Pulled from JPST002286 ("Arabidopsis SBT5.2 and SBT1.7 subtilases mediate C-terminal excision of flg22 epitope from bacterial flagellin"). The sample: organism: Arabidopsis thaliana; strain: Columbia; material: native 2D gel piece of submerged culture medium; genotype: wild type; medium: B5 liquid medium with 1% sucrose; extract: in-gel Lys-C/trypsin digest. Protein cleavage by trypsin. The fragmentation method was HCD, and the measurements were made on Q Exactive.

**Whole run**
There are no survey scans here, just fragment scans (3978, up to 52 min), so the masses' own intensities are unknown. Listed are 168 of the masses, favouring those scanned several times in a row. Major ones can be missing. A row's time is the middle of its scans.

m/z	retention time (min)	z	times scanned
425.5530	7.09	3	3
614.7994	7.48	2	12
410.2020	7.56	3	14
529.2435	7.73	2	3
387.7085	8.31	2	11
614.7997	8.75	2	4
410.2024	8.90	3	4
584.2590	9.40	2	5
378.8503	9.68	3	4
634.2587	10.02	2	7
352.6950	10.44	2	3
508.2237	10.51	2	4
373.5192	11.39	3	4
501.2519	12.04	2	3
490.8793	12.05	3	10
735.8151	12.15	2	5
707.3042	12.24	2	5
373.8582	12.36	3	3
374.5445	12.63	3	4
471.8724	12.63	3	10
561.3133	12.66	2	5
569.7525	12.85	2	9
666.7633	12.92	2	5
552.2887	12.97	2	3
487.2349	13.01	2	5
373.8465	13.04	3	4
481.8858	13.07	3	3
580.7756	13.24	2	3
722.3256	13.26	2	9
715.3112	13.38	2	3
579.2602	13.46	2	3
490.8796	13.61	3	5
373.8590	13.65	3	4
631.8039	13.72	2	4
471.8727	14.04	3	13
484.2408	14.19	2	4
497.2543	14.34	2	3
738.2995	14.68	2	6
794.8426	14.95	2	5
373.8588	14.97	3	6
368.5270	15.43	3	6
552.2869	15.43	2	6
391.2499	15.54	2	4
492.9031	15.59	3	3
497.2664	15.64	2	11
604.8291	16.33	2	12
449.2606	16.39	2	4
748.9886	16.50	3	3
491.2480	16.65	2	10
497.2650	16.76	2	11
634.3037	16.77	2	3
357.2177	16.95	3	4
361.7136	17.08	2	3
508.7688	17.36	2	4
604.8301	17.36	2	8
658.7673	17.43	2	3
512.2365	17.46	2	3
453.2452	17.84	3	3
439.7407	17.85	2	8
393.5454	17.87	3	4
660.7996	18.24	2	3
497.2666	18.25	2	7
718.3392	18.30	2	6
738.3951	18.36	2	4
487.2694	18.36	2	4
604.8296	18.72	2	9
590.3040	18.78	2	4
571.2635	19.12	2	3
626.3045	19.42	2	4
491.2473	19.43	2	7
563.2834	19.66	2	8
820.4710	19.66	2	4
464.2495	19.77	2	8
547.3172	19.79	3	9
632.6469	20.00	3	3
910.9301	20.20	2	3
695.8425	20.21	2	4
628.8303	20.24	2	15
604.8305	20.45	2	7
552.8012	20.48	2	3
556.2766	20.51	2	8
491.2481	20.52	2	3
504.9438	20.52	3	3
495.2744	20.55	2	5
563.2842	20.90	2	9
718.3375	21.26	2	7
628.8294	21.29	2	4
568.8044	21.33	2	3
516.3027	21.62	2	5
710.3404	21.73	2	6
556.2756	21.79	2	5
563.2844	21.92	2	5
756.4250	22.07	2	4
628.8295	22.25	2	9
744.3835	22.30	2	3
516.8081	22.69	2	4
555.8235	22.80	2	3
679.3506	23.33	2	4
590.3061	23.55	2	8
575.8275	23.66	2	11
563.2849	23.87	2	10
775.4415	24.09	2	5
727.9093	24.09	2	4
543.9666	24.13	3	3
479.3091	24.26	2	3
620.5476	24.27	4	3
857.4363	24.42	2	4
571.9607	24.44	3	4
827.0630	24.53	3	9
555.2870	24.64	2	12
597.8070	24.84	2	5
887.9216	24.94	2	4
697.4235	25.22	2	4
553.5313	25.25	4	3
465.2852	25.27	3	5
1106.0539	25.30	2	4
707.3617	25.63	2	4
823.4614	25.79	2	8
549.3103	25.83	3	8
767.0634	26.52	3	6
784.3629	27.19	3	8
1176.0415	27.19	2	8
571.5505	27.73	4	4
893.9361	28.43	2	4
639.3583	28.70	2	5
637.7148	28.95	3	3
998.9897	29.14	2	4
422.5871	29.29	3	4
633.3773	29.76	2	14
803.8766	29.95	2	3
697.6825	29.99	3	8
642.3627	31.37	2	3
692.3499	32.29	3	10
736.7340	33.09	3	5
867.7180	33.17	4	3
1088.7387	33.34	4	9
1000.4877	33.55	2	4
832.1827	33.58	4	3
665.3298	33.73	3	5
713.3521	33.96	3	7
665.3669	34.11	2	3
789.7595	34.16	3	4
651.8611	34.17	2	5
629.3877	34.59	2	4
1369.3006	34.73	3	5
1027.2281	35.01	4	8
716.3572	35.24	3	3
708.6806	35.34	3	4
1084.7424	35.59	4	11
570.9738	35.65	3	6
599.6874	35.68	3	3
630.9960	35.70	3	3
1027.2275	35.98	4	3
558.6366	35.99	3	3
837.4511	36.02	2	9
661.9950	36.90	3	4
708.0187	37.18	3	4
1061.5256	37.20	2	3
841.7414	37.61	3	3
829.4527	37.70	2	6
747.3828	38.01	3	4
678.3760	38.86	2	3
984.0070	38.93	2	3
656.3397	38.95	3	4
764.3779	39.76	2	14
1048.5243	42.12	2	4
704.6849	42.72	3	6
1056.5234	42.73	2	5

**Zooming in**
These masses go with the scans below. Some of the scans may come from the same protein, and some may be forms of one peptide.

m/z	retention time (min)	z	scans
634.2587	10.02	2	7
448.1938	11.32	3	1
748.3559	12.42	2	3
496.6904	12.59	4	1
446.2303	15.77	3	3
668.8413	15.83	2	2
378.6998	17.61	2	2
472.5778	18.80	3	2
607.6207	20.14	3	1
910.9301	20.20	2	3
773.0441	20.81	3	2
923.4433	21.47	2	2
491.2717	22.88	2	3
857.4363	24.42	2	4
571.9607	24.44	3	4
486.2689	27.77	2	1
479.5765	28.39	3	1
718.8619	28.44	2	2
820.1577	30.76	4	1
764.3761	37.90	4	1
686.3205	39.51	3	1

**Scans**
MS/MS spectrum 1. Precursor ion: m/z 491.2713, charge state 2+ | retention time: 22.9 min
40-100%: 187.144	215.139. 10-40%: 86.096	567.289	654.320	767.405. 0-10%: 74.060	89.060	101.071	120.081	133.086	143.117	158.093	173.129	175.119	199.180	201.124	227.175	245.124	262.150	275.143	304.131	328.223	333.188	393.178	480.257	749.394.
Candidate peptides:
1. TLLSSFASR [near certain, 99%]
Assignments:
- y1, 175.119
- y2, 262.150
- y3, 333.188
- y4, 480.257
- y5, 567.289
- y6, 654.320
- y7, 767.405
- b2, 215.139
- b3, 328.223
- y1-NH3, 158.093
- y2-NH3, 245.124
- y5-H2O^2, 275.143
- y7-H2O, 749.394
- a1, 74.060
- a2, 187.144
- internal LS-CO, 173.129
- internal LL-CO, 199.180
- internal LS, 201.124
- internal LL, 227.175
- internal SSFA, 393.178
- L/I immonium, 86.096
- F immonium, 120.081

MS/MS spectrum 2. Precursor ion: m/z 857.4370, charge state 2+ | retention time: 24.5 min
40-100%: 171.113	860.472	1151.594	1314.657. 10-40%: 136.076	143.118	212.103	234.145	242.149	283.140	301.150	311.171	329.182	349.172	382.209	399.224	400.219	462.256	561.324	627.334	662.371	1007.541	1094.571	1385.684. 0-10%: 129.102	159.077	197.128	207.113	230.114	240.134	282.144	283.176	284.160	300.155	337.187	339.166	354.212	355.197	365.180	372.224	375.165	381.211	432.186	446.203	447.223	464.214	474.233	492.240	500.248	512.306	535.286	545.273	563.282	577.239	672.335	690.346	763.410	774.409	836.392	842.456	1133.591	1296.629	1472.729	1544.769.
Candidate peptides:
1. AVASAYGSFPTTVIDSK [near certain, 99%]
Assignments:
- y2, 234.145
- y3, 349.172
- y4, 462.256
- y5, 561.324
- y6, 662.371
- y8, 860.472
- y9, 1007.541
- y10, 1094.571
- y11, 1151.594
- y12, 1314.657
- y13, 1385.684
- y14, 1472.729
- b2, 171.113
- b3, 242.149
- b4, 329.182
- b5, 400.219
- b6, 563.282
- y1-H2O, 129.102
- y8-H2O, 842.456
- y11-H2O, 1133.591
- b4-H2O, 311.171
- b5-H2O, 382.209
- b6-H2O, 545.273
- b9-H2O, 836.392
- a2, 143.118
- a5, 372.224
- a6, 535.286
- internal AS, 159.077
- internal ASA-H2O, 212.103
- internal ASA, 230.114
- internal PTT-H2O, 282.144
- internal PTT, 300.155
- internal PTTV, 399.224
- internal FPTT, 447.223
- internal PTTVI, 512.306
- internal PTTVID, 627.334
- Y immonium, 136.076

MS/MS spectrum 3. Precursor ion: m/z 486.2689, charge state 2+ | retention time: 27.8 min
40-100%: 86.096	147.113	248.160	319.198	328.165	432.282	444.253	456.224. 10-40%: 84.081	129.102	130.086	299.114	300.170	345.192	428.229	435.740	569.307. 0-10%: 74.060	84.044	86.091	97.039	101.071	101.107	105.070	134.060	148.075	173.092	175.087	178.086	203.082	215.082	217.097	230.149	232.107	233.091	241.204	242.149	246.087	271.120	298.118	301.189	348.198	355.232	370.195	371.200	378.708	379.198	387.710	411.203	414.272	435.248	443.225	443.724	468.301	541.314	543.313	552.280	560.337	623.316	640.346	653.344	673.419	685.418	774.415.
Candidate peptides: unassigned

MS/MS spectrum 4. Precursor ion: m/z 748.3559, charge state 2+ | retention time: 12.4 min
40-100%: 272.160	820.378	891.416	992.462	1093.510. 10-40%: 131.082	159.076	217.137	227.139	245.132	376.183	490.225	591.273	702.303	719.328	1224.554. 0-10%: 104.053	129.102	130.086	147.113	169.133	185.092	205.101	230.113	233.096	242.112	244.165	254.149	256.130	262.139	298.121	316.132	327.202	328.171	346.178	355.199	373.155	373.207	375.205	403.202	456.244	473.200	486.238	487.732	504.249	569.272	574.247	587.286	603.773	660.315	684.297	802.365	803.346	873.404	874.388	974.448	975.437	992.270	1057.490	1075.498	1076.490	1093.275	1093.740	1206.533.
Candidate peptides:
1. SAIMTTATQTNNDK [near certain, 99%]
Assignments:
- y1, 147.113
- y2, 262.139
- y3, 376.183
- y4, 490.225
- y5, 591.273
- y6, 719.328
- y7, 820.378
- y8, 891.416
- y9, 992.462
- y10, 1093.510
- y11, 1224.554
- b2, 159.076
- b3, 272.160
- b4, 403.202
- b5, 504.249
- y1-H2O, 129.102
- y1-NH3, 130.086
- y4-NH3, 473.200
- y5-NH3, 574.247
- y6-NH3, 702.303
- y7-H2O, 802.365
- y7-NH3, 803.346
- y8-H2O, 873.404
- y8-NH3, 874.388
- y9-H2O, 974.448
- y9-NH3, 975.437
- y9-H2O^2, 487.732
- y10-H2O, 1075.498
- y10-NH3, 1076.490
- y11-H2O, 1206.533
- y11-H2O^2, 603.773
- y12-H2O^2, 660.315
- b3-H2O, 254.149
- b5-H2O, 486.238
- b6-H2O, 587.286
- a2, 131.082
- a3, 244.165
- a4, 375.205
- internal MT-CO, 205.101
- internal IM-CO, 217.137
- internal TQ, 230.113
- internal MT, 233.096
- internal IM, 245.132
- internal IMT-H2O, 328.171
- internal IMT, 346.178
- M immonium, 104.053

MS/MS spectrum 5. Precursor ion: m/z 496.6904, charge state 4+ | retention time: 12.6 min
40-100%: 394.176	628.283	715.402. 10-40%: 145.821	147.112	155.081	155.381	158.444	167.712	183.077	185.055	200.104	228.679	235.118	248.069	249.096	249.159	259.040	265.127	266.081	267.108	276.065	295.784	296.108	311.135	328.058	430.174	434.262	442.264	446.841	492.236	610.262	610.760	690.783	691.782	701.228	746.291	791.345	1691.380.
Candidate peptides:
1. DC[Carbamidomethyl]EAQC[Carbamidomethyl]YEHYPHSC[Carbamidomethyl]K [near certain, 99%]
Assignments:
- y1, 147.112
- y3, 394.176
- y5, 628.283
- y6, 791.345
- y9^2, 610.760
- y10^2, 690.783
- b2, 276.065
- y11-NH3^2, 746.291
- a2, 248.069
- internal YEH, 430.174

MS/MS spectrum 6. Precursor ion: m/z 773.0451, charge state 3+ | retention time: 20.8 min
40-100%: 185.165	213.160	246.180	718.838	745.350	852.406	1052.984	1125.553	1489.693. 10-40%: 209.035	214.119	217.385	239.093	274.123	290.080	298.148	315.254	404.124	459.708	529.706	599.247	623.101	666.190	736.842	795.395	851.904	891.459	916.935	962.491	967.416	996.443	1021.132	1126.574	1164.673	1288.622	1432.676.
Candidate peptides:
1. IVLC[Carbamidomethyl]ENVGGSYYASSARDEVK [near certain, 99%]
Assignments:
- y2, 246.180
- y8, 891.459
- y9, 962.491
- y10, 1125.553
- y11, 1288.622
- y13, 1432.676
- y14, 1489.693
- y14^2, 745.350
- y16^2, 851.904
- y18^2, 996.443
- y19^2, 1052.984
- b2, 213.160
- y14-NH3^2, 736.842
- a2, 185.165
- internal NV, 214.119
- internal LC[Carbamidomethyl], 274.123
- internal C[Carbamidomethyl]E, 290.080
- internal C[Carbamidomethyl]EN, 404.124
- y16^2 iso1, 852.406

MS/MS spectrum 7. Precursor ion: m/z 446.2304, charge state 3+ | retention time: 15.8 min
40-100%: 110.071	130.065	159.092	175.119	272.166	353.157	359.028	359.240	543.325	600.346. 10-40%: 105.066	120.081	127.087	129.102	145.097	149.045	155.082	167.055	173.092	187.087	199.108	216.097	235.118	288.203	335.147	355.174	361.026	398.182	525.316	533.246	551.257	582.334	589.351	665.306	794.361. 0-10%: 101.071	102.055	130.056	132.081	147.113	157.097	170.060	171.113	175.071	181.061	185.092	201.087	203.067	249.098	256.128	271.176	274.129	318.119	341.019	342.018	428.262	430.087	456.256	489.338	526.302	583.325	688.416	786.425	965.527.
Candidate peptides:
1. SQHPTWGPSAIR [near certain, 99%]
Assignments:
- y1, 175.119
- y2, 288.203
- y3, 359.240
- y5, 543.325
- y5^2, 272.166
- y6, 600.346
- y7, 786.425
- b2, 216.097
- b3, 353.157
- b5, 551.257
- b7, 794.361
- y2-NH3, 271.176
- y4-H2O, 428.262
- y5-H2O, 525.316
- y5-NH3, 526.302
- y6-H2O, 582.334
- y6-NH3, 583.325
- b3-H2O, 335.147
- b5-H2O, 533.246
- internal GP-CO, 127.087
- internal GP, 155.082
- internal PS-CO, 157.097
- internal PT-CO, 171.113
- internal PS, 185.092
- internal PT, 199.108
- internal HP, 235.118
- internal PSA, 256.128
- Q immonium, 101.071
- H immonium, 110.071
- W immonium, 159.092

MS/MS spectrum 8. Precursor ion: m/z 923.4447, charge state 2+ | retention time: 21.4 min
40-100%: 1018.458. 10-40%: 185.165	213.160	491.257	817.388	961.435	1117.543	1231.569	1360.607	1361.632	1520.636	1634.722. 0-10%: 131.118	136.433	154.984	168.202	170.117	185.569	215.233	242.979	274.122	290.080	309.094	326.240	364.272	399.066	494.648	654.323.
Against scan 6, the neutral mass is about 471.24 Da lighter. The peaks in common include that scan's b2. Shifted by that mass: scan 6's y9 to 491.257 (y5 here), y10 to 654.323 (y6 here), y11 to 817.388 (y7 here), y13 to 961.435 (y9 here), y14 to 1018.458 (y10 here).
Candidate peptides:
1. IVLC[Carbamidomethyl]ENVGGSYYASSAR [near certain, 99%]
Assignments:
- y5, 491.257
- y6, 654.323
- y7, 817.388
- y9, 961.435
- y10, 1018.458
- y11, 1117.543
- y12, 1231.569
- y13, 1360.607
- y14, 1520.636
- b2, 213.160
- b3, 326.240
- a2, 185.165
- internal LC[Carbamidomethyl], 274.122
- internal C[Carbamidomethyl]E, 290.080

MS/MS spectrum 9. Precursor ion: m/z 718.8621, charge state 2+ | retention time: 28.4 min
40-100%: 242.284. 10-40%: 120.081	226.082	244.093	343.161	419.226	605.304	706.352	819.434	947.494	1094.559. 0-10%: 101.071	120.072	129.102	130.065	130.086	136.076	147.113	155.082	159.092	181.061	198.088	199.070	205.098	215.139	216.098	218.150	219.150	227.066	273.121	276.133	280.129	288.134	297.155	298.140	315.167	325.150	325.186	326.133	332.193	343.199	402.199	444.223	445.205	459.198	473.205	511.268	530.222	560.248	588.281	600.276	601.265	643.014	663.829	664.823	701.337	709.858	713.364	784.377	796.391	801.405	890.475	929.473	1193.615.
Candidate peptides:
1. QDVFGALTWSNAK [near certain, 99%]
Assignments:
- y1, 147.113
- y2, 218.150
- y3, 332.193
- y4, 419.226
- y5, 605.304
- y6, 706.352
- y7, 819.434
- y8, 890.475
- y9, 947.494
- y10, 1094.559
- b2, 244.093
- b3, 343.161
- y1-H2O, 129.102
- y1-NH3, 130.086
- y4-NH3, 402.199
- y5-NH3, 588.281
- b2-H2O, 226.082
- b2-NH3, 227.066
- b3-H2O, 325.150
- b3-NH3, 326.133
- b4-NH3, 473.205
- b5-NH3, 530.222
- b6-H2O, 600.276
- b6-NH3, 601.265
- b7-H2O, 713.364
- a1, 101.071
- a2, 216.098
- a3, 315.167
- precursor-H2O^2, 709.858
- internal FG, 205.098
- internal LT, 215.139
- internal SNA, 273.121
- internal FGA, 276.133
- internal TW, 288.134
- internal GALT, 343.199
- internal WSNA, 459.198
- F immonium, 120.081
- W immonium, 159.092

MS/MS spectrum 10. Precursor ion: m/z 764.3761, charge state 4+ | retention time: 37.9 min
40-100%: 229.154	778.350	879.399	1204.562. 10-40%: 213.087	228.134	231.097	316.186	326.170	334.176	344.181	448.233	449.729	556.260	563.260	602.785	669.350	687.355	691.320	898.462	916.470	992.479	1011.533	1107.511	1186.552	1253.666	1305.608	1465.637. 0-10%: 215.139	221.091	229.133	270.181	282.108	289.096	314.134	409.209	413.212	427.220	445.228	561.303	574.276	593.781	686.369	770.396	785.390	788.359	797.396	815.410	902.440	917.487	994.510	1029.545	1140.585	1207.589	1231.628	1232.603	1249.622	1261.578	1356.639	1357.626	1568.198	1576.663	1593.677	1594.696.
Candidate peptides:
1. TELTELQTLYGLVQC[Carbamidomethyl]TPDLTSQDC[Carbamidomethyl]LR [near certain, 99%]
Assignments:
- y3, 448.233
- y4, 563.260
- y5, 691.320
- y6, 778.350
- y7, 879.399
- y8, 992.479
- y9, 1107.511
- y10, 1204.562
- y10^2, 602.785
- y11, 1305.608
- y12, 1465.637
- b2, 231.097
- b3, 344.181
- b4, 445.228
- b5, 574.276
- b6, 687.355
- b7, 815.410
- b8, 916.470
- b9, 1029.545
- b11, 1249.622
- y10-H2O, 1186.552
- y10-H2O^2, 593.781
- y13-NH3, 1576.663
- b2-H2O, 213.087
- b3-H2O, 326.170
- b4-H2O, 427.220
- b5-H2O, 556.260
- b6-H2O, 669.350
- b7-H2O, 797.396
- b9-H2O, 1011.533
- b11-H2O, 1231.628
- b11-NH3, 1232.603
- a3, 316.186
- internal LT, 215.139
- internal YG, 221.091
- internal VQ, 228.134
- internal GLV, 270.181
- internal QC[Carbamidomethyl], 289.096
- internal TPD, 314.134
- internal LYG, 334.176

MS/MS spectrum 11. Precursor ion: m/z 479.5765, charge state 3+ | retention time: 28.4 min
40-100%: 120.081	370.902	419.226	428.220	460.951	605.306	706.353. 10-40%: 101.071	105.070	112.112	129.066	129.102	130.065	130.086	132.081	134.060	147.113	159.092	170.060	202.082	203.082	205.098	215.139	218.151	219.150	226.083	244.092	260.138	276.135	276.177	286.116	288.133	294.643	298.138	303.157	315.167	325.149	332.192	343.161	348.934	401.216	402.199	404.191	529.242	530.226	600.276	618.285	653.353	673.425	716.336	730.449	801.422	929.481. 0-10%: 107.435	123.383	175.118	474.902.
Same neutral mass as scan 9, at another charge and at about the same time. Recurring here: scan 9's b2, b3, y1, y2, y3, y4, y5 and y6.
Candidate peptides:
1. QDVFGALTWSNAK [near certain, 99%]
Assignments:
- y1, 147.113
- y2, 218.151
- y3, 332.192
- y4, 419.226
- y5, 605.306
- y5^2, 303.157
- y6, 706.353
- b2, 244.092
- b3, 343.161
- b6, 618.285
- y1-H2O, 129.102
- y1-NH3, 130.086
- y4-H2O, 401.216
- y4-NH3, 402.199
- y5-NH3^2, 294.643
- y7-H2O, 801.422
- y9-H2O, 929.481
- b2-H2O, 226.083
- b3-H2O, 325.149
- b5-H2O, 529.242
- b5-NH3, 530.226
- b6-H2O, 600.276
- a1, 101.071
- a3, 315.167
- internal GA, 129.066
- internal SN, 202.082
- internal FG, 205.098
- internal LT, 215.139
- internal TW-CO, 260.138
- internal FGA, 276.135
- internal TW, 288.133
- F immonium, 120.081
- W immonium, 159.092

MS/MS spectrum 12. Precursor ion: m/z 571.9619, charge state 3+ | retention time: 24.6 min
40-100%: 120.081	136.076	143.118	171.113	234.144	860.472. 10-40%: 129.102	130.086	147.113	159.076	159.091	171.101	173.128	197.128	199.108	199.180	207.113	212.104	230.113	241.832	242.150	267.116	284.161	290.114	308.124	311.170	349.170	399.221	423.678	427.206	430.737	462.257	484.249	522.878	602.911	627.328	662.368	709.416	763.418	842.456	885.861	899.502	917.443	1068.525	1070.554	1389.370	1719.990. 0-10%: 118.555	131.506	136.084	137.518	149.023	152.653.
The same neutral mass as scan 2, at another charge and at about the same time. Recurring here: scan 2's b2, b3, y2, y3, y4, y6 and y8.
Candidate peptides:
1. AVASAYGSFPTTVIDSK [near certain, 99%]
Assignments:
- y1, 147.113
- y2, 234.144
- y3, 349.170
- y4, 462.257
- y6, 662.368
- y7, 763.418
- y8, 860.472
- y8^2, 430.737
- b2, 171.113
- b3, 242.150
- y1-H2O, 129.102
- y1-NH3, 130.086
- y8-H2O, 842.456
- b4-H2O, 311.170
- a2, 143.118
- internal AS, 159.076
- internal PT, 199.108
- internal ASA-H2O, 212.104
- internal ASA, 230.113
- internal YGS-H2O, 290.114
- internal YGS, 308.124
- internal PTTV, 399.221
- F immonium, 120.081
- Y immonium, 136.076

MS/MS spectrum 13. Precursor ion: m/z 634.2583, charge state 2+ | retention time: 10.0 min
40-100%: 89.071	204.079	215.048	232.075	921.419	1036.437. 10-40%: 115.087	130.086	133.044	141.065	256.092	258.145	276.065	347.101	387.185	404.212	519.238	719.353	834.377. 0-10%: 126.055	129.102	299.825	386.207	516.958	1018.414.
Candidate peptides:
1. AC[Carbamidomethyl]DSDSLDQEK [near certain, 99%]
Assignments:
- y3, 404.212
- y4, 519.238
- y6, 719.353
- y7, 834.377
- y8, 921.419
- y9, 1036.437
- b2, 232.075
- b3, 347.101
- y1-H2O, 129.102
- y1-NH3, 130.086
- y2-H2O, 258.145
- y3-H2O, 386.207
- y3-NH3, 387.185
- a2, 204.079
- internal C[Carbamidomethyl]D, 276.065
- C(cam) immonium, 133.044

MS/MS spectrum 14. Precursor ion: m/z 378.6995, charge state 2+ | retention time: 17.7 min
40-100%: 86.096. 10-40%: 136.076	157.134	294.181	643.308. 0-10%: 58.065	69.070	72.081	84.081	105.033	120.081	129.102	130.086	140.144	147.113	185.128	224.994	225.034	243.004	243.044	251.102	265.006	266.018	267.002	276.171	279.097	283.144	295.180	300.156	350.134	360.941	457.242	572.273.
Candidate peptides: no peptide assigned

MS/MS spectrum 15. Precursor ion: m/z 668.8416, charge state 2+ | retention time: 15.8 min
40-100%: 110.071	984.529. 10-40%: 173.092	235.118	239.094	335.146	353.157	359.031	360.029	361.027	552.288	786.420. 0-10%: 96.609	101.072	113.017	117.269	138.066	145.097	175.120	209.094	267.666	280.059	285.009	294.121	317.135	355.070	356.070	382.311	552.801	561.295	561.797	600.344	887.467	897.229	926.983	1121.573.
Same neutral mass as scan 7, in a different charge state and at about the same time. Recurring here: that scan's b3, y1, y6 and y7.
Candidate peptides:
1. SQHPTWGPSAIR [near certain, 99%]
Assignments:
- y1, 175.120
- y6, 600.344
- y7, 786.420
- y8, 887.467
- y9, 984.529
- y10, 1121.573
- y10^2, 561.295
- b3, 353.157
- y10-H2O^2, 552.288
- b3-H2O, 335.146
- internal HP, 235.118
- Q immonium, 101.072
- H immonium, 110.071
- y10^2 iso1, 561.797

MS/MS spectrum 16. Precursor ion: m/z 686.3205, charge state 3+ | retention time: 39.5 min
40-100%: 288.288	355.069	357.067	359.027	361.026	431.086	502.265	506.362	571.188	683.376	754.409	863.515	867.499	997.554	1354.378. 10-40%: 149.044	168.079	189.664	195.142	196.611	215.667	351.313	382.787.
Candidate peptides:
1. QNEGC[Carbamidomethyl]NGGLMEIAFEFIK [toss-up, 60%]
2. something else [toss-up, 40%]
Assignments:
- y5, 683.376
- y6, 754.409
- y7, 867.499
- b5-H2O, 571.188

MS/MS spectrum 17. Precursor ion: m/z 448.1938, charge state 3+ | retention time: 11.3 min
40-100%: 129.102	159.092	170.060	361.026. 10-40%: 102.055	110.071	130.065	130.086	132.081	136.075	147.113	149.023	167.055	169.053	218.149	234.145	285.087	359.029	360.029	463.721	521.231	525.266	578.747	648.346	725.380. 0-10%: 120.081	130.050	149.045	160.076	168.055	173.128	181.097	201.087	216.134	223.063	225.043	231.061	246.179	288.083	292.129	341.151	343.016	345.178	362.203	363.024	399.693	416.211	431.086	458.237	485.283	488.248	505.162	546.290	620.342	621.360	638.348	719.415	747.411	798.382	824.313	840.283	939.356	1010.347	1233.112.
Candidate peptides: none found
Several fragments fit a peptide of similar m/z: SKAEAESLYQSK (3+), giving y1 147.113, b2 216.134, y2 234.145, y3 362.203, b4 416.211, y4 525.266, y5 638.348, y6 725.380

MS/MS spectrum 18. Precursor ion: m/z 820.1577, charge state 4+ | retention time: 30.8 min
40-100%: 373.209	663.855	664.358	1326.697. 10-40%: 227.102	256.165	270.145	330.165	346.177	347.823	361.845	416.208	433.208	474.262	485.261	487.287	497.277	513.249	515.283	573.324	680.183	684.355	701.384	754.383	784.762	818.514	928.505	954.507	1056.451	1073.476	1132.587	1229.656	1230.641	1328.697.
Candidate peptides:
1. TVTNVGEDGEAVYTVSVETPPGFNIQVTPEK [very likely, 90%]
Assignments:
- y3, 373.209
- y4, 474.262
- y5, 573.324
- y6, 701.384
- y8, 928.505
- y10, 1132.587
- y11, 1229.656
- y12, 1326.697
- y12^2, 663.855
- b4, 416.208
- b5, 515.283
- b11, 1073.476
- y6-NH3, 684.355
- b5-H2O, 497.277
- b11-NH3, 1056.451
- a5, 487.287
- internal PE, 227.102
- internal VET, 330.165
- internal PPGFN, 513.249
- y12^2 iso1, 664.358

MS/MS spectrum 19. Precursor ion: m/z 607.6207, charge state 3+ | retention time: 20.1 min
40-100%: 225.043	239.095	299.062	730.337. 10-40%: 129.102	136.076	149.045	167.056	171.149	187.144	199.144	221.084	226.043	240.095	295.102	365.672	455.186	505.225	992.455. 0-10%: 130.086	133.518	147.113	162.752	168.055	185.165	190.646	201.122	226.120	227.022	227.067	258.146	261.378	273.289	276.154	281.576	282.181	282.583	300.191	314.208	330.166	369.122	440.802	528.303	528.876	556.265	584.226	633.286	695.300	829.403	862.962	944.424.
Candidate peptides:
1. VVTIDGYEDVPQNDEK [near certain, 99%]
Assignments:
- y1, 147.113
- y2, 276.154
- y4, 505.225
- y5, 633.286
- y6, 730.337
- y6^2, 365.672
- y7, 829.403
- y8, 944.424
- b2, 199.144
- b3, 300.191
- b5, 528.303
- b9, 992.455
- y1-H2O, 129.102
- y1-NH3, 130.086
- y2-H2O, 258.146
- b3-H2O, 282.181
- a2, 171.149
- internal VTI, 314.208
- internal TID, 330.166
- internal PQND, 455.186
- internal PQNDE, 584.226
- Y immonium, 136.076

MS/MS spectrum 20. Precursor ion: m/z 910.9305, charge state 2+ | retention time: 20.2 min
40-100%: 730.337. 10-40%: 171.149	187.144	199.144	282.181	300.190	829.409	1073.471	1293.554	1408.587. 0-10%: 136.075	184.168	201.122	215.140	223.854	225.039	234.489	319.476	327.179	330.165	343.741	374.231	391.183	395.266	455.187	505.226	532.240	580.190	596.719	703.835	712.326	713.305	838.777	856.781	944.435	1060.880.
The same neutral mass as scan 19, at another charge and at about the same time. The peaks in common include that scan's b2, b3, y4, y6, y7 and y8.
Candidate peptides:
1. VVTIDGYEDVPQNDEK [near certain, 99%]
Assignments:
- y3, 391.183
- y4, 505.226
- y6, 730.337
- y7, 829.409
- y8, 944.435
- y9, 1073.471
- y11, 1293.554
- y12, 1408.587
- b2, 199.144
- b3, 300.190
- y6-H2O, 712.326
- y6-NH3, 713.305
- b3-H2O, 282.181
- b4-H2O, 395.266
- a2, 171.149
- internal TI-CO, 187.144
- internal VT, 201.122
- internal TI, 215.140
- internal TID, 330.165
- internal PQND, 455.187
- Y immonium, 136.075

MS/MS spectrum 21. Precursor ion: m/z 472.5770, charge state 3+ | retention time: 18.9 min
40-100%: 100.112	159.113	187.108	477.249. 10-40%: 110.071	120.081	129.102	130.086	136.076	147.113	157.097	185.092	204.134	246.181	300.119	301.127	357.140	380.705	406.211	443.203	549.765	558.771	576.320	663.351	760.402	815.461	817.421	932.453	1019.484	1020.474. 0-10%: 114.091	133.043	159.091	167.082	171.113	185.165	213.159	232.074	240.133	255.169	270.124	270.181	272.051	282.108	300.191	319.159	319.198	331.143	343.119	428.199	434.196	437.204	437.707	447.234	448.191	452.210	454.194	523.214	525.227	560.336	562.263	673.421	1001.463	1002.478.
Candidate peptides: none found

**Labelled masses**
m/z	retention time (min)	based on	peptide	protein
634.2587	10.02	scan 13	AC[Carbamidomethyl]DSDSLDQEK	CRSP
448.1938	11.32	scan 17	unknown	-
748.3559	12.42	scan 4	SAIMTTATQTNNDK	CRSP
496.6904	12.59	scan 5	DC[Carbamidomethyl]EAQC[Carbamidomethyl]YEHYPHSC[Carbamidomethyl]K	At3g05730
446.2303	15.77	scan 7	SQHPTWGPSAIR	CRSP
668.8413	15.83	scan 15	SQHPTWGPSAIR	CRSP
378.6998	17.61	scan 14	unknown	-
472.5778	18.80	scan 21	unknown	-
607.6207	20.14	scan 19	VVTIDGYEDVPQNDEK	RD21C
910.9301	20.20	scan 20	VVTIDGYEDVPQNDEK	RD21C
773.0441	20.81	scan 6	IVLC[Carbamidomethyl]ENVGGSYYASSARDEVK	CRSP
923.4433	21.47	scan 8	IVLC[Carbamidomethyl]ENVGGSYYASSAR	CRSP
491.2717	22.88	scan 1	TLLSSFASR	CRK9 (or a close relative)
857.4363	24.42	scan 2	AVASAYGSFPTTVIDSK	CRSP
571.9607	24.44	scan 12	AVASAYGSFPTTVIDSK	CRSP
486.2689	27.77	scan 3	unknown	-
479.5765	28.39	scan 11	QDVFGALTWSNAK	CRSP
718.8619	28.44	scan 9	QDVFGALTWSNAK	CRSP
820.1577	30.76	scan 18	TVTNVGEDGEAVYTVSVETPPGFNIQVTPEK	CRSP
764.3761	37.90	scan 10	TELTELQTLYGLVQC[Carbamidomethyl]TPDLTSQDC[Carbamidomethyl]LR	CRK9
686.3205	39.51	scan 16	QNEGC[Carbamidomethyl]NGGLMEIAFEFIK (uncertain)	CEP2, if the peptide is right

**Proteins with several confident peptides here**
- Scans 1 and 10: 2 peptides of Putative cysteine-rich receptor-like protein kinase 9 (CRK9, O65469, Arabidopsis thaliana). These scans cover residues 51-59 and 187-212 of its 265 residues. 1 of the peptides could also come from a close relative.
- Scans 2, 4, 6, 7, 8, 9, 11, 12, 13, 15 and 18: 8 peptides of CO(2)-response secreted protease (CRSP, Q9LNU1, Arabidopsis thaliana). These scans cover residues 390-400, 405-425, 441-457, 561-586, 686-716 and 740-752 of its 769 residues.